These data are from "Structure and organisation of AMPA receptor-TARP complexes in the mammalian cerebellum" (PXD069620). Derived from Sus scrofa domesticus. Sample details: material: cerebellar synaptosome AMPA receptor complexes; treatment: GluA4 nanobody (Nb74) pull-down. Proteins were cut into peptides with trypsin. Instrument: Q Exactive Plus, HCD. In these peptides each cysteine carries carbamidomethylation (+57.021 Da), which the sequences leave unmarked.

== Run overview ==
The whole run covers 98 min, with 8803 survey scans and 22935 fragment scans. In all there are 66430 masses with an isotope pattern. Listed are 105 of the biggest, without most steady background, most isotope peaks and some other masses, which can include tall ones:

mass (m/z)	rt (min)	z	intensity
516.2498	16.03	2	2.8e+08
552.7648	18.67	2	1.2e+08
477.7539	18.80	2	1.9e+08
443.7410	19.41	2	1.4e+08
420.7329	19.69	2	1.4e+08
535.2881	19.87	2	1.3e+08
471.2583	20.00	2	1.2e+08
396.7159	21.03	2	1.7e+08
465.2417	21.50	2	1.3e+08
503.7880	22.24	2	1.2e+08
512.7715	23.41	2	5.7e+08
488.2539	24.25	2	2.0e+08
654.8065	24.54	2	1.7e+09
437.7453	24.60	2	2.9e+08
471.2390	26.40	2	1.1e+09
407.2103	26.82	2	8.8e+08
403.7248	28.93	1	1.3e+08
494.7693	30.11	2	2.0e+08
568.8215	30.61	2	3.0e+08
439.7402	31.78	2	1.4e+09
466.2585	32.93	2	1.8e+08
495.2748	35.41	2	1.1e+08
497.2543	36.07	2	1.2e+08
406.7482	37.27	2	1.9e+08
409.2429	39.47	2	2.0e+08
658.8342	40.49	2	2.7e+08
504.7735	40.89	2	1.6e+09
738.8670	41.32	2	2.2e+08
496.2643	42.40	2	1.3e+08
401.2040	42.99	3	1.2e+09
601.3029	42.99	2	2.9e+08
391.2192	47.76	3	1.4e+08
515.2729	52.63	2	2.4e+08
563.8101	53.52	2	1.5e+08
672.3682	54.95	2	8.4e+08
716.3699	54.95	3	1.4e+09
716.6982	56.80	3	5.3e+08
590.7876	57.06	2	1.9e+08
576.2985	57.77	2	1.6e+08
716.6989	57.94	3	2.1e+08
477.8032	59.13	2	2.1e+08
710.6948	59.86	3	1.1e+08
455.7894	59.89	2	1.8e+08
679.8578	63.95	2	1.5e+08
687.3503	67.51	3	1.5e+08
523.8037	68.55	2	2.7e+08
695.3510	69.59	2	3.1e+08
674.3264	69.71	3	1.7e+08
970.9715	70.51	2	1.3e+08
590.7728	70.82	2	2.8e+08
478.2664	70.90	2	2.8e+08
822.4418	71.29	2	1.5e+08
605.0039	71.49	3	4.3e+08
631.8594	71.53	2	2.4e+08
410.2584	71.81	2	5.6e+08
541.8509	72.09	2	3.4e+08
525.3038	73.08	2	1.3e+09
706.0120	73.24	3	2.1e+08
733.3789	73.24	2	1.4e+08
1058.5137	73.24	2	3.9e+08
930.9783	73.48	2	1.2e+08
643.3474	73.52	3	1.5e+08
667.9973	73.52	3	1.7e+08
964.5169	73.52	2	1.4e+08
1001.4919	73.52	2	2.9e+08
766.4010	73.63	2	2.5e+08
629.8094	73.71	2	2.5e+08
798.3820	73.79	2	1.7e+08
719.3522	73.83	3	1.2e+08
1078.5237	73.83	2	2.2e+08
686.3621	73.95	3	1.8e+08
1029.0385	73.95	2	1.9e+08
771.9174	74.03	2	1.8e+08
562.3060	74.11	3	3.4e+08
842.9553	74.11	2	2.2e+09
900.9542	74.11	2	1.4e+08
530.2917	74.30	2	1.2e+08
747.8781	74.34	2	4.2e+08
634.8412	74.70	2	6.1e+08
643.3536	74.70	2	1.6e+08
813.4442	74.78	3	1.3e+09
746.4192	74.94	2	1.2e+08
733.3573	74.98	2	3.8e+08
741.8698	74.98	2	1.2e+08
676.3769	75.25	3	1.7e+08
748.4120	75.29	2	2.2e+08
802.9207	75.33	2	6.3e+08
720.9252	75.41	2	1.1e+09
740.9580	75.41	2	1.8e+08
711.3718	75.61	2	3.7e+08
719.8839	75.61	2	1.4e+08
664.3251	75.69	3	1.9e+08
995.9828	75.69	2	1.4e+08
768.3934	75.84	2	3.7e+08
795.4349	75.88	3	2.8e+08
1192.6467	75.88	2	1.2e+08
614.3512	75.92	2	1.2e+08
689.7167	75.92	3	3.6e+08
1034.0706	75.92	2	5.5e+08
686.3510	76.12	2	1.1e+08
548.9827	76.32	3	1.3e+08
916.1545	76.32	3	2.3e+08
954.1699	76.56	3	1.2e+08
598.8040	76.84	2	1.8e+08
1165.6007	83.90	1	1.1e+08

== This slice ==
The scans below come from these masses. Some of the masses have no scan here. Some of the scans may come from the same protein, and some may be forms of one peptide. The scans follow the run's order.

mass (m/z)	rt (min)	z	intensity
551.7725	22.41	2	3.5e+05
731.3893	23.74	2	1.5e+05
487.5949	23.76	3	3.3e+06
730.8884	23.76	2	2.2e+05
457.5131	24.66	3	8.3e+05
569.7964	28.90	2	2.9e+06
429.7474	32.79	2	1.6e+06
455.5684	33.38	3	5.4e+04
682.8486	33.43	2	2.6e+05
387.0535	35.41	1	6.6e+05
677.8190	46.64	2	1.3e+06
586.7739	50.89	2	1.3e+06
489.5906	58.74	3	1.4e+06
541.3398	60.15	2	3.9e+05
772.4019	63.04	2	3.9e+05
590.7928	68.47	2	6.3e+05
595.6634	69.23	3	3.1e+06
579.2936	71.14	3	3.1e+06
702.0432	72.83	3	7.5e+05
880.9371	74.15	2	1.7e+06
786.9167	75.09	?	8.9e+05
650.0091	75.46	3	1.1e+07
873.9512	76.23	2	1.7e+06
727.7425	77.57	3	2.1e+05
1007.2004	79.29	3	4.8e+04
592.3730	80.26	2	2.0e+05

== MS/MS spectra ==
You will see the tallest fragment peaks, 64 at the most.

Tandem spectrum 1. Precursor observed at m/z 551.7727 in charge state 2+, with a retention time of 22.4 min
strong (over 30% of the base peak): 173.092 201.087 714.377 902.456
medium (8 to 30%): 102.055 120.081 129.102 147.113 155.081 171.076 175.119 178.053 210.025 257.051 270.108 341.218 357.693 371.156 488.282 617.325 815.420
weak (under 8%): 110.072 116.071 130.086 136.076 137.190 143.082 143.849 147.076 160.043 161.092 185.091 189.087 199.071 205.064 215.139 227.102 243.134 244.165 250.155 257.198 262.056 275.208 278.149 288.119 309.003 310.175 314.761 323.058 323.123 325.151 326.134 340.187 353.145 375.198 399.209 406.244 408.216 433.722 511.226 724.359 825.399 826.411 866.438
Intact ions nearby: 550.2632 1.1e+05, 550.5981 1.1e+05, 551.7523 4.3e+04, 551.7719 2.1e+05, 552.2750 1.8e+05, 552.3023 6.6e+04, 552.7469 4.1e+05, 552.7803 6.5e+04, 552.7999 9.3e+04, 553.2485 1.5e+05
Rank 1: AESTPEIAER (0.99)
From: a variant or close relative of COP9 signalosome complex subunit 1 (GPS1, A0A0B8RSV6)
Ions assigned: y1 (175.119), y3 (375.198), y4 (488.282), y5 (617.325), y6 (714.377), y6^2 (357.693), y7 (815.420), y7^2 (408.216), y8 (902.456), b2 (201.087), b3 (288.119), y7-H2O^2 (399.209), b3-H2O (270.108), b4-H2O (371.156), a2 (173.092), internal-ST-CO (161.092), internal-ST-H2O (171.076), internal-ST (189.087), internal-EI-CO (215.139), internal-PE (227.102), internal-EI (243.134), internal-PEI (340.187), Imm-E (102.055)

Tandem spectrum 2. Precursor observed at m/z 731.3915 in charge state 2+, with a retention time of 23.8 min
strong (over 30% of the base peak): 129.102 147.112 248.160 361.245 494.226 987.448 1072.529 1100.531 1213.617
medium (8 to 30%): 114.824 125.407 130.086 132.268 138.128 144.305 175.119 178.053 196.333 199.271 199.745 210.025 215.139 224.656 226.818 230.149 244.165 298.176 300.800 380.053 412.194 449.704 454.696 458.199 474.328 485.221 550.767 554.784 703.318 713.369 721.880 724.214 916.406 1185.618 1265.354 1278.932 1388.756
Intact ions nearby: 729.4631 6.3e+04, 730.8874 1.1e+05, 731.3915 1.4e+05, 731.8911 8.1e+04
Rank 1: GERDTQTQAILTK with an M+1 precursor (0.99)
From: COP9 signalosome complex subunit 1 (GPS1, A0A0B8RSV6)
Ions assigned: y1 (147.112), y2 (248.160), y3 (361.245), y4 (474.328), b4 (458.199), b8 (916.406), b9 (987.448), b9^2 (494.226), b10 (1100.531), b10^2 (550.767), b11 (1213.617), y1-H2O (129.102), y1-NH3 (130.086), y2-H2O (230.149), b8-H2O^2 (449.704), b9-H2O^2 (485.221), a10 (1072.529), a11 (1185.618), precursor-H2O^2 (721.880), internal-LT (215.139)

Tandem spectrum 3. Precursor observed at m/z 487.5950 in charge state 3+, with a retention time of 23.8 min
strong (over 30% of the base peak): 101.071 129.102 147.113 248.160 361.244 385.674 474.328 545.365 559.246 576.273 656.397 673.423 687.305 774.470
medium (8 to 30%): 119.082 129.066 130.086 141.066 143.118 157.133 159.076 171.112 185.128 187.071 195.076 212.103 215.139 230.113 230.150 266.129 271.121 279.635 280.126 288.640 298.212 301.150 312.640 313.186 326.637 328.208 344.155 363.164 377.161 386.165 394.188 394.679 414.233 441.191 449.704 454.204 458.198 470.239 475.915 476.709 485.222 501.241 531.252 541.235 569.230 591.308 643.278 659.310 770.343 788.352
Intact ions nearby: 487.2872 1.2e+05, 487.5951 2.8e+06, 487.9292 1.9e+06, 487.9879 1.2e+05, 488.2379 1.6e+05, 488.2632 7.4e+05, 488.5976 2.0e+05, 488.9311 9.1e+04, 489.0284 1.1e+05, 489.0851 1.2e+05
Rank 1: GERDTQTQAILTK (0.99)
From: COP9 signalosome complex subunit 1 (GPS1, A0A0B8RSV6)
Ions assigned: y1 (147.113), y2 (248.160), y3 (361.244), y4 (474.328), y5 (545.365), y6 (673.423), y7 (774.470), b2 (187.071), b4 (458.198), b5 (559.246), b5^2 (280.126), b6 (687.305), b6^2 (344.155), b7 (788.352), b7^2 (394.679), y1-H2O (129.102), y1-NH3 (130.086), y2-H2O (230.150), y6-NH3 (656.397), y6-H2O^2 (328.208), b5-H2O (541.235), b5-H2O^2 (271.121), b7-H2O (770.343), b7-H2O^2 (385.674), b7-NH3^2 (386.165), b8-H2O^2 (449.704), b9-H2O^2 (485.222), a2 (159.076), a5 (531.252), a6 (659.310), internal-AI-CO (157.133), internal-AI (185.128), internal-TQ-H2O (212.103), internal-LT (215.139), internal-TQ (230.113), internal-AIL (298.212), internal-TQA (301.150), internal-QAI (313.186), internal-TQAI (414.233), internal-RDTQ (501.241), Imm-Q (101.071)

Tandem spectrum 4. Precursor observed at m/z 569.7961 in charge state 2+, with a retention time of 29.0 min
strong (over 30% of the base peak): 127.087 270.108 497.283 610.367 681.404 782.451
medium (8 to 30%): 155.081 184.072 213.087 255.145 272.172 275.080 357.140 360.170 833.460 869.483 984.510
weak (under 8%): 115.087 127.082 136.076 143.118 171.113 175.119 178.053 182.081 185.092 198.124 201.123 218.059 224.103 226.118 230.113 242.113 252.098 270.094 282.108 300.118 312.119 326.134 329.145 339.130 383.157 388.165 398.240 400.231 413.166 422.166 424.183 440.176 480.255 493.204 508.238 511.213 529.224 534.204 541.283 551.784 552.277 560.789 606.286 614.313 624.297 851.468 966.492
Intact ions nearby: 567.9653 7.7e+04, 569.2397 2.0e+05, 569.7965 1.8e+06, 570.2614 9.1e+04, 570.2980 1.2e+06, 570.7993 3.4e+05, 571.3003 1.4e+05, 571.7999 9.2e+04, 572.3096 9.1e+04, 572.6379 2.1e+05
Rank 1: GPDSTALPQPR (0.99)
From: Major vault protein (MVP, A0A4X1TW99)
Ions assigned: y1 (175.119), y2 (272.172), y3 (400.231), y4 (497.283), y5 (610.367), y6 (681.404), y7 (782.451), y8 (869.483), y9 (984.510), y10^2 (541.283), b2 (155.081), b3 (270.108), b4 (357.140), b6 (529.224), y2-NH3 (255.145), y4-NH3 (480.255), y8-H2O (851.468), y9-H2O (966.492), b3-H2O (252.098), b4-H2O (339.130), b5-H2O (440.176), b6-H2O (511.213), b7-H2O (624.297), a2 (127.087), a3 (242.113), a4 (329.145), precursor-H2O^2 (560.789), internal-PD-CO (185.092), internal-PQ-CO (198.124), internal-PD (213.087), internal-PQ (226.118), internal-PDS-H2O (282.108), internal-PDS (300.118)

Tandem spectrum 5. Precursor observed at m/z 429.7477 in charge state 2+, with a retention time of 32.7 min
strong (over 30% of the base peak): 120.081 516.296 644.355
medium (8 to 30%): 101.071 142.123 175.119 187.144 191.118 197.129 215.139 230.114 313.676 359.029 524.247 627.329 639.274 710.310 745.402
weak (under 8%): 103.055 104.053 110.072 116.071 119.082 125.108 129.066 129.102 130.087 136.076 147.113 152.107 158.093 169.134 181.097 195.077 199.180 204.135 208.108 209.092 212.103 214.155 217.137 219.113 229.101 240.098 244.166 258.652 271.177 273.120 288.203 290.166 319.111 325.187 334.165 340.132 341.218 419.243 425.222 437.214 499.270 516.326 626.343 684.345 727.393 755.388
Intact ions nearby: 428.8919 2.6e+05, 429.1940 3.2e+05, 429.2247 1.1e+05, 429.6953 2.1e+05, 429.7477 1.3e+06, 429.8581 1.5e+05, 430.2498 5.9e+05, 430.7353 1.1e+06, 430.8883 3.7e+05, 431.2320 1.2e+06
Rank 1: LTQPMIR (0.99)
From: NADH-ubiquinone oxidoreductase 75 kDa subunit, mitochondrial (NDUFS1, A0A8D1AAL8)
Ions assigned: y1 (175.119), y2 (288.203), y3 (419.243), y4 (516.296), y4^2 (258.652), y5 (644.355), y6 (745.402), b2 (215.139), y1-NH3 (158.093), y2-NH3 (271.177), y4-NH3 (499.270), y5-NH3 (627.329), y6-H2O (727.393), b2-H2O (197.129), b3-H2O (325.187), a2 (187.144), internal-TQ-H2O (212.103), internal-PM (229.101), internal-TQ (230.114), Imm-Q (101.071), Imm-M (104.053)

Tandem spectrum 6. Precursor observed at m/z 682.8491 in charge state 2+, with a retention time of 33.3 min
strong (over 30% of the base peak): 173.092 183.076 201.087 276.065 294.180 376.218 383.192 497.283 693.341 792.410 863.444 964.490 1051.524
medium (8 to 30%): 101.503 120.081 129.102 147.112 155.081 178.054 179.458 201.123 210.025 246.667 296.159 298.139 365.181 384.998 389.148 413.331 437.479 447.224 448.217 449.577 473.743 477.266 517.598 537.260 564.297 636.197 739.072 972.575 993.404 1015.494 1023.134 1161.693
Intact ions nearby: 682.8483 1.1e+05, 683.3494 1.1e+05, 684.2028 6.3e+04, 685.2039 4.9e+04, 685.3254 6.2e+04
Rank 1: EALSTAVESTGTAK (0.99)
From: Major vault protein (MVP, A0A4X1TW99)
Ions assigned: y1 (147.112), y4 (376.218), y5 (477.266), y6 (564.297), y7 (693.341), y8 (792.410), y9 (863.444), y10 (964.490), y11 (1051.524), b2 (201.087), y1-H2O (129.102), y2-NH3 (201.123), y10-H2O^2 (473.743), b2-H2O (183.076), b3-H2O (296.159), b4-H2O (383.192), a2 (173.092)

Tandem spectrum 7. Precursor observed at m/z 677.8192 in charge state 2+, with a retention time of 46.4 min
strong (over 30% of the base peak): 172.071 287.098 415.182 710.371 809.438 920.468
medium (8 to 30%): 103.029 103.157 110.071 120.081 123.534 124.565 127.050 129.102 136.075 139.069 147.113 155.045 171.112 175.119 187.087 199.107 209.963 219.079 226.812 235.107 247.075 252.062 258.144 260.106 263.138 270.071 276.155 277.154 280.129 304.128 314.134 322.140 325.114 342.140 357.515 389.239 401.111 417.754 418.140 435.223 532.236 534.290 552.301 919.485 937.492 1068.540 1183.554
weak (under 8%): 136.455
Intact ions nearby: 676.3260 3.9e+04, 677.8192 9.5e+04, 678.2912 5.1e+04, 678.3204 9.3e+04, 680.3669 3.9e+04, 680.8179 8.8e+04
Rank 1: GNDMQVGTYIEK (0.99)
From: NADH-ubiquinone oxidoreductase 75 kDa subunit, mitochondrial (NDUFS1, A0A8D1AAL8)
Ions assigned: y1 (147.113), y2 (276.155), y3 (389.239), y4 (552.301), y6 (710.371), y7 (809.438), y8 (937.492), y9 (1068.540), y10 (1183.554), b2 (172.071), b3 (287.098), b4 (418.140), y1-H2O (129.102), y2-H2O (258.144), y4-H2O (534.290), y8-H2O (919.485), y8-NH3 (920.468), b2-NH3 (155.045), b3-NH3 (270.071), b4-NH3 (401.111), internal-DM-CO (219.079), internal-DM (247.075), internal-MQ (260.106), internal-YI (277.154), internal-GTY-H2O (304.128), internal-GTY (322.140), internal-GTYI (435.223), Imm-Y (136.075)

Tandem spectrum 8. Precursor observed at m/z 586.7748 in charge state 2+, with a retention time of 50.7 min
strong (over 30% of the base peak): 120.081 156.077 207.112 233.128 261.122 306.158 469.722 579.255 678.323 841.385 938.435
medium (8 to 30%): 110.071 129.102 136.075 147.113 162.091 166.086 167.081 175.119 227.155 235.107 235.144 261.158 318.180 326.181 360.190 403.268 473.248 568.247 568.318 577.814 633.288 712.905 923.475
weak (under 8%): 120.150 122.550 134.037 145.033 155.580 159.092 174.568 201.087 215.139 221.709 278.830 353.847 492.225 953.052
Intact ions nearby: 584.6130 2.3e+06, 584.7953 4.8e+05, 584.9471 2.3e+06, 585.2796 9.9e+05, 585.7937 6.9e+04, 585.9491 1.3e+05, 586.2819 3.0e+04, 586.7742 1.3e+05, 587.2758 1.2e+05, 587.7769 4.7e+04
Rank 1: FSPYVSADMR (0.99)
From: COP9 signalosome complex subunit 1 (GPS1, A0A0B8RSV6)
Ions assigned: y1 (175.119), y2 (306.158), y4 (492.225), y5 (579.255), y6 (678.323), y7 (841.385), y8 (938.435), y8^2 (469.722), b2 (235.107), a2 (207.112), internal-PY-CO (233.128), internal-PY (261.122), internal-PYV (360.190), internal-PYVSAD (633.288), Imm-F (120.081), Imm-Y (136.075)

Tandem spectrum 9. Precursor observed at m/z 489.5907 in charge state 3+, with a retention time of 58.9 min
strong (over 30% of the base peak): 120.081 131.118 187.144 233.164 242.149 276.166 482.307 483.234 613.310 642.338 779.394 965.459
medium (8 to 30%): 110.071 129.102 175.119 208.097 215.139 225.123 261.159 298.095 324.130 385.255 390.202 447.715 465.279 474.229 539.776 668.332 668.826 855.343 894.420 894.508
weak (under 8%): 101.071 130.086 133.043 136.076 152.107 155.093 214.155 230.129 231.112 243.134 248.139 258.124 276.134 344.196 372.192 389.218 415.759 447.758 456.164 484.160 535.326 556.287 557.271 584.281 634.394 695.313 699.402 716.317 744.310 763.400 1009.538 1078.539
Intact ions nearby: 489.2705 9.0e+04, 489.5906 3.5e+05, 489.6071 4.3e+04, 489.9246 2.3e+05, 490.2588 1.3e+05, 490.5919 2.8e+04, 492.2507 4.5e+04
Rank 1: LQFIADHCPPLR (0.99)
From: COP9 signalosome complex subunit 1 (GPS1, A0A0B8RSV6)
Ions assigned: y1 (175.119), y3 (385.255), y4 (482.307), y5 (642.338), y6 (779.394), y6^2 (390.202), y7 (894.420), y7^2 (447.715), y8 (965.459), y8^2 (483.234), y9 (1078.539), y9^2 (539.776), y10^2 (613.310), b2 (242.149), b3 (389.218), y4-NH3 (465.279), y8-H2O^2 (474.229), y11-H2O^2 (668.332), y11-NH3^2 (668.826), b2-NH3 (225.123), b3-NH3 (372.192), a2 (214.155), internal-FI-CO (233.164), internal-QF-CO (248.139), internal-FI (261.159), internal-QF (276.134), internal-HC (298.095), internal-ADH (324.130), internal-ADHC (484.160), Imm-Q (101.071), Imm-H (110.071), Imm-F (120.081), Imm-C(cam) (133.043)

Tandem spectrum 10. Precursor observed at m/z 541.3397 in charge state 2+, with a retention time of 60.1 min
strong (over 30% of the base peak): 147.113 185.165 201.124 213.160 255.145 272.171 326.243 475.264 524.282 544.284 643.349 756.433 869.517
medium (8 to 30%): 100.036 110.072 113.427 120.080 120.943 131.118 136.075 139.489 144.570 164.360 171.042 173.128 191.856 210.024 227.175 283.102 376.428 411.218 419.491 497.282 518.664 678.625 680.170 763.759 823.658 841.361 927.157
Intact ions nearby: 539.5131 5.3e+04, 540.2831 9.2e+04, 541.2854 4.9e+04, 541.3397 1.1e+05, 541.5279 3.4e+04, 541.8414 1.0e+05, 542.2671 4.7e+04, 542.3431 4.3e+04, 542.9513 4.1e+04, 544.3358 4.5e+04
Rank 1: VILLVGTNPR (0.99)
From: NADH-ubiquinone oxidoreductase 75 kDa subunit, mitochondrial (NDUFS1, A0A8D1AAL8)
Ions assigned: y2 (272.171), y5 (544.284), y6 (643.349), y7 (756.433), y8 (869.517), b2 (213.160), b3 (326.243), y2-NH3 (255.145), a2 (185.165), internal-IL (227.175)

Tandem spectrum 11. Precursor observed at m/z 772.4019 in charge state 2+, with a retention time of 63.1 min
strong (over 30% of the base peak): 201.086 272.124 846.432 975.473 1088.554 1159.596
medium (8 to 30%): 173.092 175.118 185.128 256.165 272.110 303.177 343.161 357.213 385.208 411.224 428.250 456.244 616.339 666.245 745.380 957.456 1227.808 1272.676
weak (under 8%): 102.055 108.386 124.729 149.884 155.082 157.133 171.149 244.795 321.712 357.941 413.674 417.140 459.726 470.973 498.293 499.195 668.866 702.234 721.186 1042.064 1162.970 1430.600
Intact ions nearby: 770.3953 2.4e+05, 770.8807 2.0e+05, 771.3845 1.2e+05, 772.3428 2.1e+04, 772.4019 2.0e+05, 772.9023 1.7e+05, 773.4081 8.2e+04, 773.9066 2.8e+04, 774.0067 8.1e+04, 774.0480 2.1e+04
Rank 1: AEALAIETEAELQR (0.99)
From: Major vault protein (MVP, A0A4X1TW99)
Ions assigned: y1 (175.118), y2 (303.177), y5 (616.339), y6 (745.380), y7 (846.432), y8 (975.473), y9 (1088.554), y10 (1159.596), y11 (1272.676), b2 (201.086), b3 (272.124), b4 (385.208), b5 (456.244), y8-H2O (957.456), a2 (173.092), a4 (357.213), a5 (428.250), internal-AL-CO (157.133), internal-AL (185.128), internal-ALA (256.165), Imm-E (102.055)

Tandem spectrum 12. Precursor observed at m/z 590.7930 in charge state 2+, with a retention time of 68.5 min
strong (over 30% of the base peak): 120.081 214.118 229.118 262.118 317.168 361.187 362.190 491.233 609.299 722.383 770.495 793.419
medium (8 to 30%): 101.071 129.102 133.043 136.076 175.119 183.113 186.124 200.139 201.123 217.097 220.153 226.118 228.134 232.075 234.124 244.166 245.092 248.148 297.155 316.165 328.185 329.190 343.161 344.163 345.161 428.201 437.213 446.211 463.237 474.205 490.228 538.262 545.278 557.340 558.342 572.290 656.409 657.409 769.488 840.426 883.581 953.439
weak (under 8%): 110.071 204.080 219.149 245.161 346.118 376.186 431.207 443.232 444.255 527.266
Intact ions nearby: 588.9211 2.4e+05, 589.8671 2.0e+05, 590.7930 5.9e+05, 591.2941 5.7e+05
Rank 1: GGLCALATFDR (0.99)
From: COP9 signalosome complex subunit 1 (GPS1, A0A0B8RSV6)
Ions assigned: y1 (175.119), y3 (437.213), y4 (538.262), y5 (609.299), y6 (722.383), y7 (793.419), b3 (228.134), b6 (572.290), a3 (200.139), internal-LCA (345.161), Imm-F (120.081), Imm-C(cam) (133.043)

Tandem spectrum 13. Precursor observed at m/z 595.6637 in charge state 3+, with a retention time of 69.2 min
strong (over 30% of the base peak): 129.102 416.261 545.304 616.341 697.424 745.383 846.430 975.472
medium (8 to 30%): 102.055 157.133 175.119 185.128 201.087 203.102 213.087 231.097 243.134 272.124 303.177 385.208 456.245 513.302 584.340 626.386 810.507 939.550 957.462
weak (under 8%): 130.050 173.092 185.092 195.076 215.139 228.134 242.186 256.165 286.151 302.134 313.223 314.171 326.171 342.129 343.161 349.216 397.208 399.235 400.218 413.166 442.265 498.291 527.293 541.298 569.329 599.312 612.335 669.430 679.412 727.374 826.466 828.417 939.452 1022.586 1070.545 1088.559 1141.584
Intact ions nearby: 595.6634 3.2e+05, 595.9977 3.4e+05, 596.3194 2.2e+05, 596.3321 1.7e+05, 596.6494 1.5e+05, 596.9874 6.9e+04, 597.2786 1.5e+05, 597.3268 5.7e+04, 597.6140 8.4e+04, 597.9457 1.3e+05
Against scan 11, the neutral mass is about 241.18 Da heavier. The peaks in common include that scan's y1, y2, y5, y6, y7, y8 and y9. Moved by the same mass: that scan's b2 to 442.265 (b4 here), b3 to 513.302 (b5 here), b4 to 626.386 (b6 here), b5 to 697.424 (b7 here).
Rank 1: LKAEALAIETEAELQR (0.98)
From: Major vault protein (MVP, A0A4X1TW99)
Ions assigned: y1 (175.119), y2 (303.177), y3 (416.261), y4 (545.304), y5 (616.341), y6 (745.383), y7 (846.430), y8 (975.472), y9 (1088.559), b2 (242.186), b3 (313.223), b4 (442.265), b5 (513.302), b6 (626.386), b7 (697.424), b7^2 (349.216), b8 (810.507), b9 (939.550), y2-NH3 (286.151), y3-NH3 (399.235), y4-H2O (527.293), y5-NH3 (599.312), y6-H2O (727.374), y7-H2O (828.417), y8-H2O (957.462), y9-H2O (1070.545), y10-H2O (1141.584), b7-H2O (679.412), b10-H2O (1022.586), b12-NH3^2 (612.335), a7 (669.430), internal-AL-CO (157.133), internal-AE-CO (173.092), internal-AL (185.128), internal-AE (201.087), internal-ET-CO (203.102), internal-ET-H2O (213.087), internal-IE-CO (215.139), internal-ET (231.097), internal-IE (243.134), internal-ALA (256.165), internal-AEA (272.124), internal-TEA (302.134), internal-EAL (314.171), internal-AEAL (385.208), internal-KAEA (400.218), Imm-E (102.055)

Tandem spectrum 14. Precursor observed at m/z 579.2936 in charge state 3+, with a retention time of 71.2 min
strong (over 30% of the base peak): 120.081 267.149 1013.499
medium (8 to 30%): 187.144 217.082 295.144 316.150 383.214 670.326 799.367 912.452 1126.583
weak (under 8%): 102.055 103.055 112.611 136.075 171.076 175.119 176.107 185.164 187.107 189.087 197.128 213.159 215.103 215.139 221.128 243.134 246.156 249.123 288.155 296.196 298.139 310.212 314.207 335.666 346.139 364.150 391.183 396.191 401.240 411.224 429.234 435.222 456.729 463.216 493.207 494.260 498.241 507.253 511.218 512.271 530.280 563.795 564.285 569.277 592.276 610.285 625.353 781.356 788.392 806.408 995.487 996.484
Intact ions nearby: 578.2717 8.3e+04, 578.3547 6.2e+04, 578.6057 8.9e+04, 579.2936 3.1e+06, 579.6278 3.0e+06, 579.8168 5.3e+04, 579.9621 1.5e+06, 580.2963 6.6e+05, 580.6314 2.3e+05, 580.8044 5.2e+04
Rank 1: FFTDVITIETADHAR (0.99)
From: Major vault protein (MVP, A0A4X1TW99)
Ions assigned: y1 (175.119), y2 (246.156), y3 (383.214), y4 (498.241), y5 (569.277), y6 (670.326), y6^2 (335.666), y7 (799.367), y8 (912.452), y8^2 (456.729), y9 (1013.499), y9^2 (507.253), y10 (1126.583), y10^2 (563.795), b2 (295.144), b3 (396.191), b4 (511.218), b5 (610.285), y7-H2O (781.356), y7-H2O^2 (391.183), y9-H2O (995.487), b4-H2O (493.207), b5-H2O (592.276), b7-H2O (806.408), a2 (267.149), internal-VI-CO (185.164), internal-DV-CO (187.107), internal-IT-CO (187.144), internal-TD-CO (189.087), internal-IT-H2O (197.128), internal-VI (213.159), internal-DV (215.103), internal-IT (215.139), internal-TD (217.082), internal-FT-CO (221.128), internal-IE (243.134), internal-FT (249.123), internal-VIT-H2O (296.196), internal-TDV-H2O (298.139), internal-VIT (314.207), internal-TDV (316.150), internal-FTD-H2O (346.139), internal-FTD (364.150), internal-TDVI (429.234), internal-FTDV (463.216), Imm-E (102.055), Imm-F (120.081), y9-H2O isotope (996.484)

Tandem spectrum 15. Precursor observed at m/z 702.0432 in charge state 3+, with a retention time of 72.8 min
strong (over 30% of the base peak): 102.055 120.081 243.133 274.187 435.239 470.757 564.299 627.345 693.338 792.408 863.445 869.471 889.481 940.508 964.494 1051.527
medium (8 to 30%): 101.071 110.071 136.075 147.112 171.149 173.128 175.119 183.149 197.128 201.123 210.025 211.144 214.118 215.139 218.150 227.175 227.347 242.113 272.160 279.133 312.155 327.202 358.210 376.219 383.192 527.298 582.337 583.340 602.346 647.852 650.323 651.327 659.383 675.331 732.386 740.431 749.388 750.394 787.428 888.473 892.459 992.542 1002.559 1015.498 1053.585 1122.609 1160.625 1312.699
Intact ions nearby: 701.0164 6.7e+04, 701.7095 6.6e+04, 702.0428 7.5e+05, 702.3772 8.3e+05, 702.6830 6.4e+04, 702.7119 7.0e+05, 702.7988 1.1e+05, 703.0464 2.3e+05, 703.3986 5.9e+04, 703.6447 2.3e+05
Relative to scan 6, this peptide measures about 739.42 Da heavier. The peaks in common include that scan's y1, y4, y6, y7, y8, y9, y10 and y11. Shifted by that mass: that scan's b2 to 940.508 (b8 here).
Rank 1: RDLLELEALSTAVESTGTAK (0.99)
From: Major vault protein (MVP, A0A4X1TW99)
Ions assigned: y1 (147.112), y2 (218.150), y4 (376.219), y6 (564.299), y7 (693.338), y8 (792.408), y9 (863.445), y10 (964.494), y11 (1051.527), b5 (627.345), b6 (740.431), b7 (869.471), b7^2 (435.239), b8 (940.508), b8^2 (470.757), b9 (1053.585), b9^2 (527.298), b12 (1312.699), y2-NH3 (201.123), y4-H2O (358.210), y7-H2O (675.331), b10-H2O (1122.609), b12-H2O^2 (647.852), internal-LE-CO (215.139), internal-LL (227.175), internal-LE (243.133), internal-ALS (272.160), Imm-E (102.055)

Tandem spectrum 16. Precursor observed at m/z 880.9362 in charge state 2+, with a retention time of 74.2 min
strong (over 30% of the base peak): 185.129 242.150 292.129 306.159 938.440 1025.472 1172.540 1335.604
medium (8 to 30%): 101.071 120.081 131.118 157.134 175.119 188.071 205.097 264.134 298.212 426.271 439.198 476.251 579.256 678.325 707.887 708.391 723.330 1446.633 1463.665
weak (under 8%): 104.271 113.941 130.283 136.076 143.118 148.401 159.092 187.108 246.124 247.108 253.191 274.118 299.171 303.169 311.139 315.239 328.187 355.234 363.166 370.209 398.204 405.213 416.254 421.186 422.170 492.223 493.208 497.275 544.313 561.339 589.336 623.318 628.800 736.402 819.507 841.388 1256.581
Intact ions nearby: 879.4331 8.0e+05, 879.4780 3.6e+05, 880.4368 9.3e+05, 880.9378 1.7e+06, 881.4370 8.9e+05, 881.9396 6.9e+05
Against scan 8, this peptide measures about 588.32 Da heavier. The peaks in common include that scan's y1, y2, y4, y5, y6, y7 and y8.
Rank 1: ALIQYFSPYVSADMR (0.99)
From: COP9 signalosome complex subunit 1 (GPS1, A0A0B8RSV6)
Ions assigned: y1 (175.119), y2 (306.159), y3 (421.186), y4 (492.223), y5 (579.256), y6 (678.325), y7 (841.388), y8 (938.440), y9 (1025.472), y10 (1172.540), y11 (1335.604), y12 (1463.665), b2 (185.129), b3 (298.212), b4 (426.271), b5 (589.336), b6 (736.402), y12-NH3 (1446.633), y12-H2O^2 (723.330), a2 (157.134), a5 (561.339), internal-VS (187.108), internal-IQ (242.150), internal-QY-CO (264.134), internal-QY (292.129), internal-YF (311.139), internal-LIQ (355.234), internal-IQY (405.213), internal-QYF (439.198), Imm-Q (101.071), Imm-F (120.081), Imm-Y (136.076)

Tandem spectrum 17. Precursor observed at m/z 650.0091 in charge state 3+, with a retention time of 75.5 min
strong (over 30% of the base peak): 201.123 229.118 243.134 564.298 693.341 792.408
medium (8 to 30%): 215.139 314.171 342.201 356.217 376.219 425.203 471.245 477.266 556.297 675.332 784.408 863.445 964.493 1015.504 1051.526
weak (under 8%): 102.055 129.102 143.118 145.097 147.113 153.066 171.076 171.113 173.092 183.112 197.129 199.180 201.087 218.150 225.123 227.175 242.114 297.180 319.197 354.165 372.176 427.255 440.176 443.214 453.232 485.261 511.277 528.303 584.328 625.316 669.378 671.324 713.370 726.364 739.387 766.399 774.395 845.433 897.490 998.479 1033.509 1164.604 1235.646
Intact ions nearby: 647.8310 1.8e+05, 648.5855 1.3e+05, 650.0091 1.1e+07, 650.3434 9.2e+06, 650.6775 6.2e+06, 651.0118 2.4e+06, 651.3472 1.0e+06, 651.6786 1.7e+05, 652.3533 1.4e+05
Compared with scan 15, this peptide measures about 156.10 Da lighter. The peaks in common include that scan's y2, y4, y6, y7, y8, y9, y10 and y11. Shifted by that mass: scan 15's b5 to 471.245 (b4 here), b6 to 584.328 (b5 here), b7 to 713.370 (b6 here), b8 to 784.408 (b7 here), b9 to 897.490 (b8 here).
Rank 1: DLLELEALSTAVESTGTAK (0.99)
From: Major vault protein (MVP, A0A4X1TW99)
Ions assigned: y1 (147.113), y2 (218.150), y3 (319.197), y4 (376.219), y5 (477.266), y6 (564.298), y7 (693.341), y8 (792.408), y9 (863.445), y10 (964.493), y11 (1051.526), y12 (1164.604), y13 (1235.646), y15^2 (739.387), b2 (229.118), b3 (342.201), b4 (471.245), b5 (584.328), b6 (713.370), b7 (784.408), b8 (897.490), y1-H2O (129.102), y7-H2O (675.332), y8-H2O (774.395), y9-H2O (845.433), y11-H2O (1033.509), b4-H2O (453.232), b7-H2O (766.399), a2 (201.123), internal-AV-CO (143.118), internal-TA-CO (145.097), internal-AV (171.113), internal-TA (173.092), internal-LL-CO (199.180), internal-EA (201.087), internal-LE-CO (215.139), internal-LE-H2O (225.123), internal-LL (227.175), internal-LE (243.134), internal-LEA (314.171), internal-ELE-H2O (354.165), internal-LLE (356.217), internal-ELE (372.176), internal-LEAL (427.255), internal-ELEA (443.214), internal-LELE (485.261), Imm-E (102.055)

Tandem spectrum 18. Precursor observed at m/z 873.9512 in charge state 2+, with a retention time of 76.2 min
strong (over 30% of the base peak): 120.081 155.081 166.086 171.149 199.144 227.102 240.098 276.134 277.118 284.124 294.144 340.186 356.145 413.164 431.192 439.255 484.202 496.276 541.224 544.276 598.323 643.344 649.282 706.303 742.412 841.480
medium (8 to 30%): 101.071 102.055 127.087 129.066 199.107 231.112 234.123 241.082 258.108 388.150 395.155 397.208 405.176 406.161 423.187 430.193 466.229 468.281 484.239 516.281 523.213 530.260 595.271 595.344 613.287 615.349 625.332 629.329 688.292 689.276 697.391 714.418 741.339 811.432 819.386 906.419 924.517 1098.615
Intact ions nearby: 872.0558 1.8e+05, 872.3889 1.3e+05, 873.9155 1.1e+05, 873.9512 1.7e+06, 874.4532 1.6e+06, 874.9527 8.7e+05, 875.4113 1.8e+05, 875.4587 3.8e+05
Rank 1: VVFGPELVSLGPEEQF (0.99)
From: Major vault protein (MVP, A0A4X1TW99)
Ions assigned: y1 (166.086), y2 (294.144), y3 (423.187), y5 (649.282), y6 (706.303), y7 (819.386), y8 (906.419), b2 (199.144), b6 (629.329), b7 (742.412), b8 (841.480), b11 (1098.615), y2-H2O (276.134), y2-NH3 (277.118), y3-H2O (405.176), y3-NH3 (406.161), y6-H2O (688.292), y6-NH3 (689.276), a2 (171.149), a7 (714.418), internal-GPE (284.124), internal-PEL (340.186), internal-PEE (356.145), internal-GPEL (397.208), internal-GPEE (413.164), internal-FGPE (431.192), internal-PELV (439.255), internal-PEEQ (484.202), Imm-Q (101.071), Imm-E (102.055), Imm-F (120.081)

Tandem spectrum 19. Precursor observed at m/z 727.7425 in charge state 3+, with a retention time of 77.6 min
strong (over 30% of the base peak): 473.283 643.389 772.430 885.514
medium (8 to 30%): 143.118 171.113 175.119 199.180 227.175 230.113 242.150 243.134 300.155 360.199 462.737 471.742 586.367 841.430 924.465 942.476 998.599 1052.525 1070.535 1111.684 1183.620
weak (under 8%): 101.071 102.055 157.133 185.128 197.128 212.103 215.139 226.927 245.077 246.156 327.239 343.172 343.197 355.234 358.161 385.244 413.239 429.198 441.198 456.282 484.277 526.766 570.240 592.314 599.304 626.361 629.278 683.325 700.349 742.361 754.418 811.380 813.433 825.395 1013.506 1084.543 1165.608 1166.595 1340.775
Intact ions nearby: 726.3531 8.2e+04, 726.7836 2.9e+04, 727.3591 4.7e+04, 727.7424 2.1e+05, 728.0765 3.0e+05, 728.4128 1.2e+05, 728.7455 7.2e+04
Rank 1: VAALEDELTQLILEGLINAR (0.99)
From: COP9 signalosome complex subunit 1 (GPS1, A0A0B8RSV6)
Ions assigned: y1 (175.119), y2 (246.156), y3 (360.199), y4 (473.283), y5 (586.367), y6 (643.389), y7 (772.430), y8 (885.514), y9 (998.599), y10 (1111.684), b2 (171.113), b3 (242.150), b4 (355.234), b5 (484.277), b6 (599.304), b8 (841.430), b9 (942.476), b10 (1070.535), b11 (1183.620), y3-NH3 (343.172), y6-NH3 (626.361), y7-H2O (754.418), b9-H2O (924.465), b10-H2O (1052.525), b11-H2O (1165.608), b11-NH3 (1166.595), a2 (143.118), a4 (327.239), a5 (456.282), a8 (813.433), internal-AL-CO (157.133), internal-AL (185.128), internal-LT-H2O (197.128), internal-LI-CO (199.180), internal-TQ-H2O (212.103), internal-LT (215.139), internal-LI (227.175), internal-TQ (230.113), internal-LE (243.134), internal-ED (245.077), internal-LEG (300.155), internal-LTQ (343.197), internal-LED (358.161), internal-ILEG (413.239), internal-ALED (429.198), Imm-Q (101.071), Imm-E (102.055)

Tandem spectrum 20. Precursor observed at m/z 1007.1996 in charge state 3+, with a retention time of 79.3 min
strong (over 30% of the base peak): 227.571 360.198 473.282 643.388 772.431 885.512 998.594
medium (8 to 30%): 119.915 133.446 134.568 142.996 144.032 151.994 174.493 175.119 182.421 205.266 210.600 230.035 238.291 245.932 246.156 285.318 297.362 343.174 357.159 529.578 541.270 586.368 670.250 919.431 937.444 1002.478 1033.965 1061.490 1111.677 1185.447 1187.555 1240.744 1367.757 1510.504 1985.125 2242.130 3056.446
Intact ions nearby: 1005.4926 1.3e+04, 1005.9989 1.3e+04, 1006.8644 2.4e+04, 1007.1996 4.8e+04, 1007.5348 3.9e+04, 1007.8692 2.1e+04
Rank 1: MATAFNTTVAALEDELTQLILEGLINAR with an M+1 precursor (0.90)
From: COP9 signalosome complex subunit 1 (GPS1, A0A0B8RSV6)
Ions assigned: y1 (175.119), y2 (246.156), y3 (360.198), y4 (473.282), y5 (586.368), y6 (643.388), y7 (772.431), y8 (885.512), y9 (998.594), y10 (1111.677), b9 (937.444), y3-NH3 (343.174), b4-H2O (357.159), b9-H2O (919.431)

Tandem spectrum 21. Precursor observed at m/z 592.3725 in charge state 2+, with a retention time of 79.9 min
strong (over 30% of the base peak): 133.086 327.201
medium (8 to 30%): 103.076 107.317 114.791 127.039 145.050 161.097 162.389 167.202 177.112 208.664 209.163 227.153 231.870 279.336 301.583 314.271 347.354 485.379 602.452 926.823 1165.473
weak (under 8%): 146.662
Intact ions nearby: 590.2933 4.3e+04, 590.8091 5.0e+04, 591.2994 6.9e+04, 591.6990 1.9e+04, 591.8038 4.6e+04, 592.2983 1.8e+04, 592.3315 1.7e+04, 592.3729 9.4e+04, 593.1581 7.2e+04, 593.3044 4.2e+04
Rank 1: unidentified

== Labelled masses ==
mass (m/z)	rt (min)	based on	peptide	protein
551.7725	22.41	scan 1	AESTPEIAER	a variant or close relative of GPS1
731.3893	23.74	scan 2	GERDTQTQAILTK with an M+1 precursor	GPS1
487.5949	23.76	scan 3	GERDTQTQAILTK	GPS1
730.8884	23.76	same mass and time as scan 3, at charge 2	GERDTQTQAILTK	GPS1
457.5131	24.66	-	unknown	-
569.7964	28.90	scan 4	GPDSTALPQPR	MVP
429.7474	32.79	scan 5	LTQPMIR	NDUFS1
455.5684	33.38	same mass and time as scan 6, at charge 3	EALSTAVESTGTAK	MVP
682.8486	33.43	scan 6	EALSTAVESTGTAK	MVP
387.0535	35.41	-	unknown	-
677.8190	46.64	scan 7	GNDMQVGTYIEK	NDUFS1
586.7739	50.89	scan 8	FSPYVSADMR	GPS1
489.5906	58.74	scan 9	LQFIADHCPPLR	GPS1
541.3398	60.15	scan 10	VILLVGTNPR	NDUFS1
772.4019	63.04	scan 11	AEALAIETEAELQR	MVP
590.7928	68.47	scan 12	GGLCALATFDR	GPS1
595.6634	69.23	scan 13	LKAEALAIETEAELQR	MVP
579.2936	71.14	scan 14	FFTDVITIETADHAR	MVP
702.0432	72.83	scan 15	RDLLELEALSTAVESTGTAK	MVP
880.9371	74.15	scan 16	ALIQYFSPYVSADMR	GPS1
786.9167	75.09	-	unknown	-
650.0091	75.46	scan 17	DLLELEALSTAVESTGTAK	MVP
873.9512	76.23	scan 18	VVFGPELVSLGPEEQF	MVP
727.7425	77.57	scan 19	VAALEDELTQLILEGLINAR	GPS1
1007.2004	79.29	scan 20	MATAFNTTVAALEDELTQLILEGLINAR with an M+1 precursor	GPS1
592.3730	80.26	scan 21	unknown	-

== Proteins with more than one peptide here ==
- Scans 1, 2, 3, 8, 9, 12, 16, 19 and 20: 8 peptides of COP9 signalosome complex subunit 1 (GPS1, A0A0B8RSV6) or of its close relatives.
- Scans 4, 6, 11, 13, 14, 15, 17 and 18: 8 peptides of Major vault protein (MVP, A0A4X1TW99). These scans cover residues 480-495, 522-536, 613-623, 704-723 and 746-761 of its 900 residues.
- Scans 5, 7 and 10: 3 peptides of NADH-ubiquinone oxidoreductase 75 kDa subunit, mitochondrial (NDUFS1, A0A8D1AAL8). These scans cover residues 223-234, 324-330 and 421-430 of its 749 residues.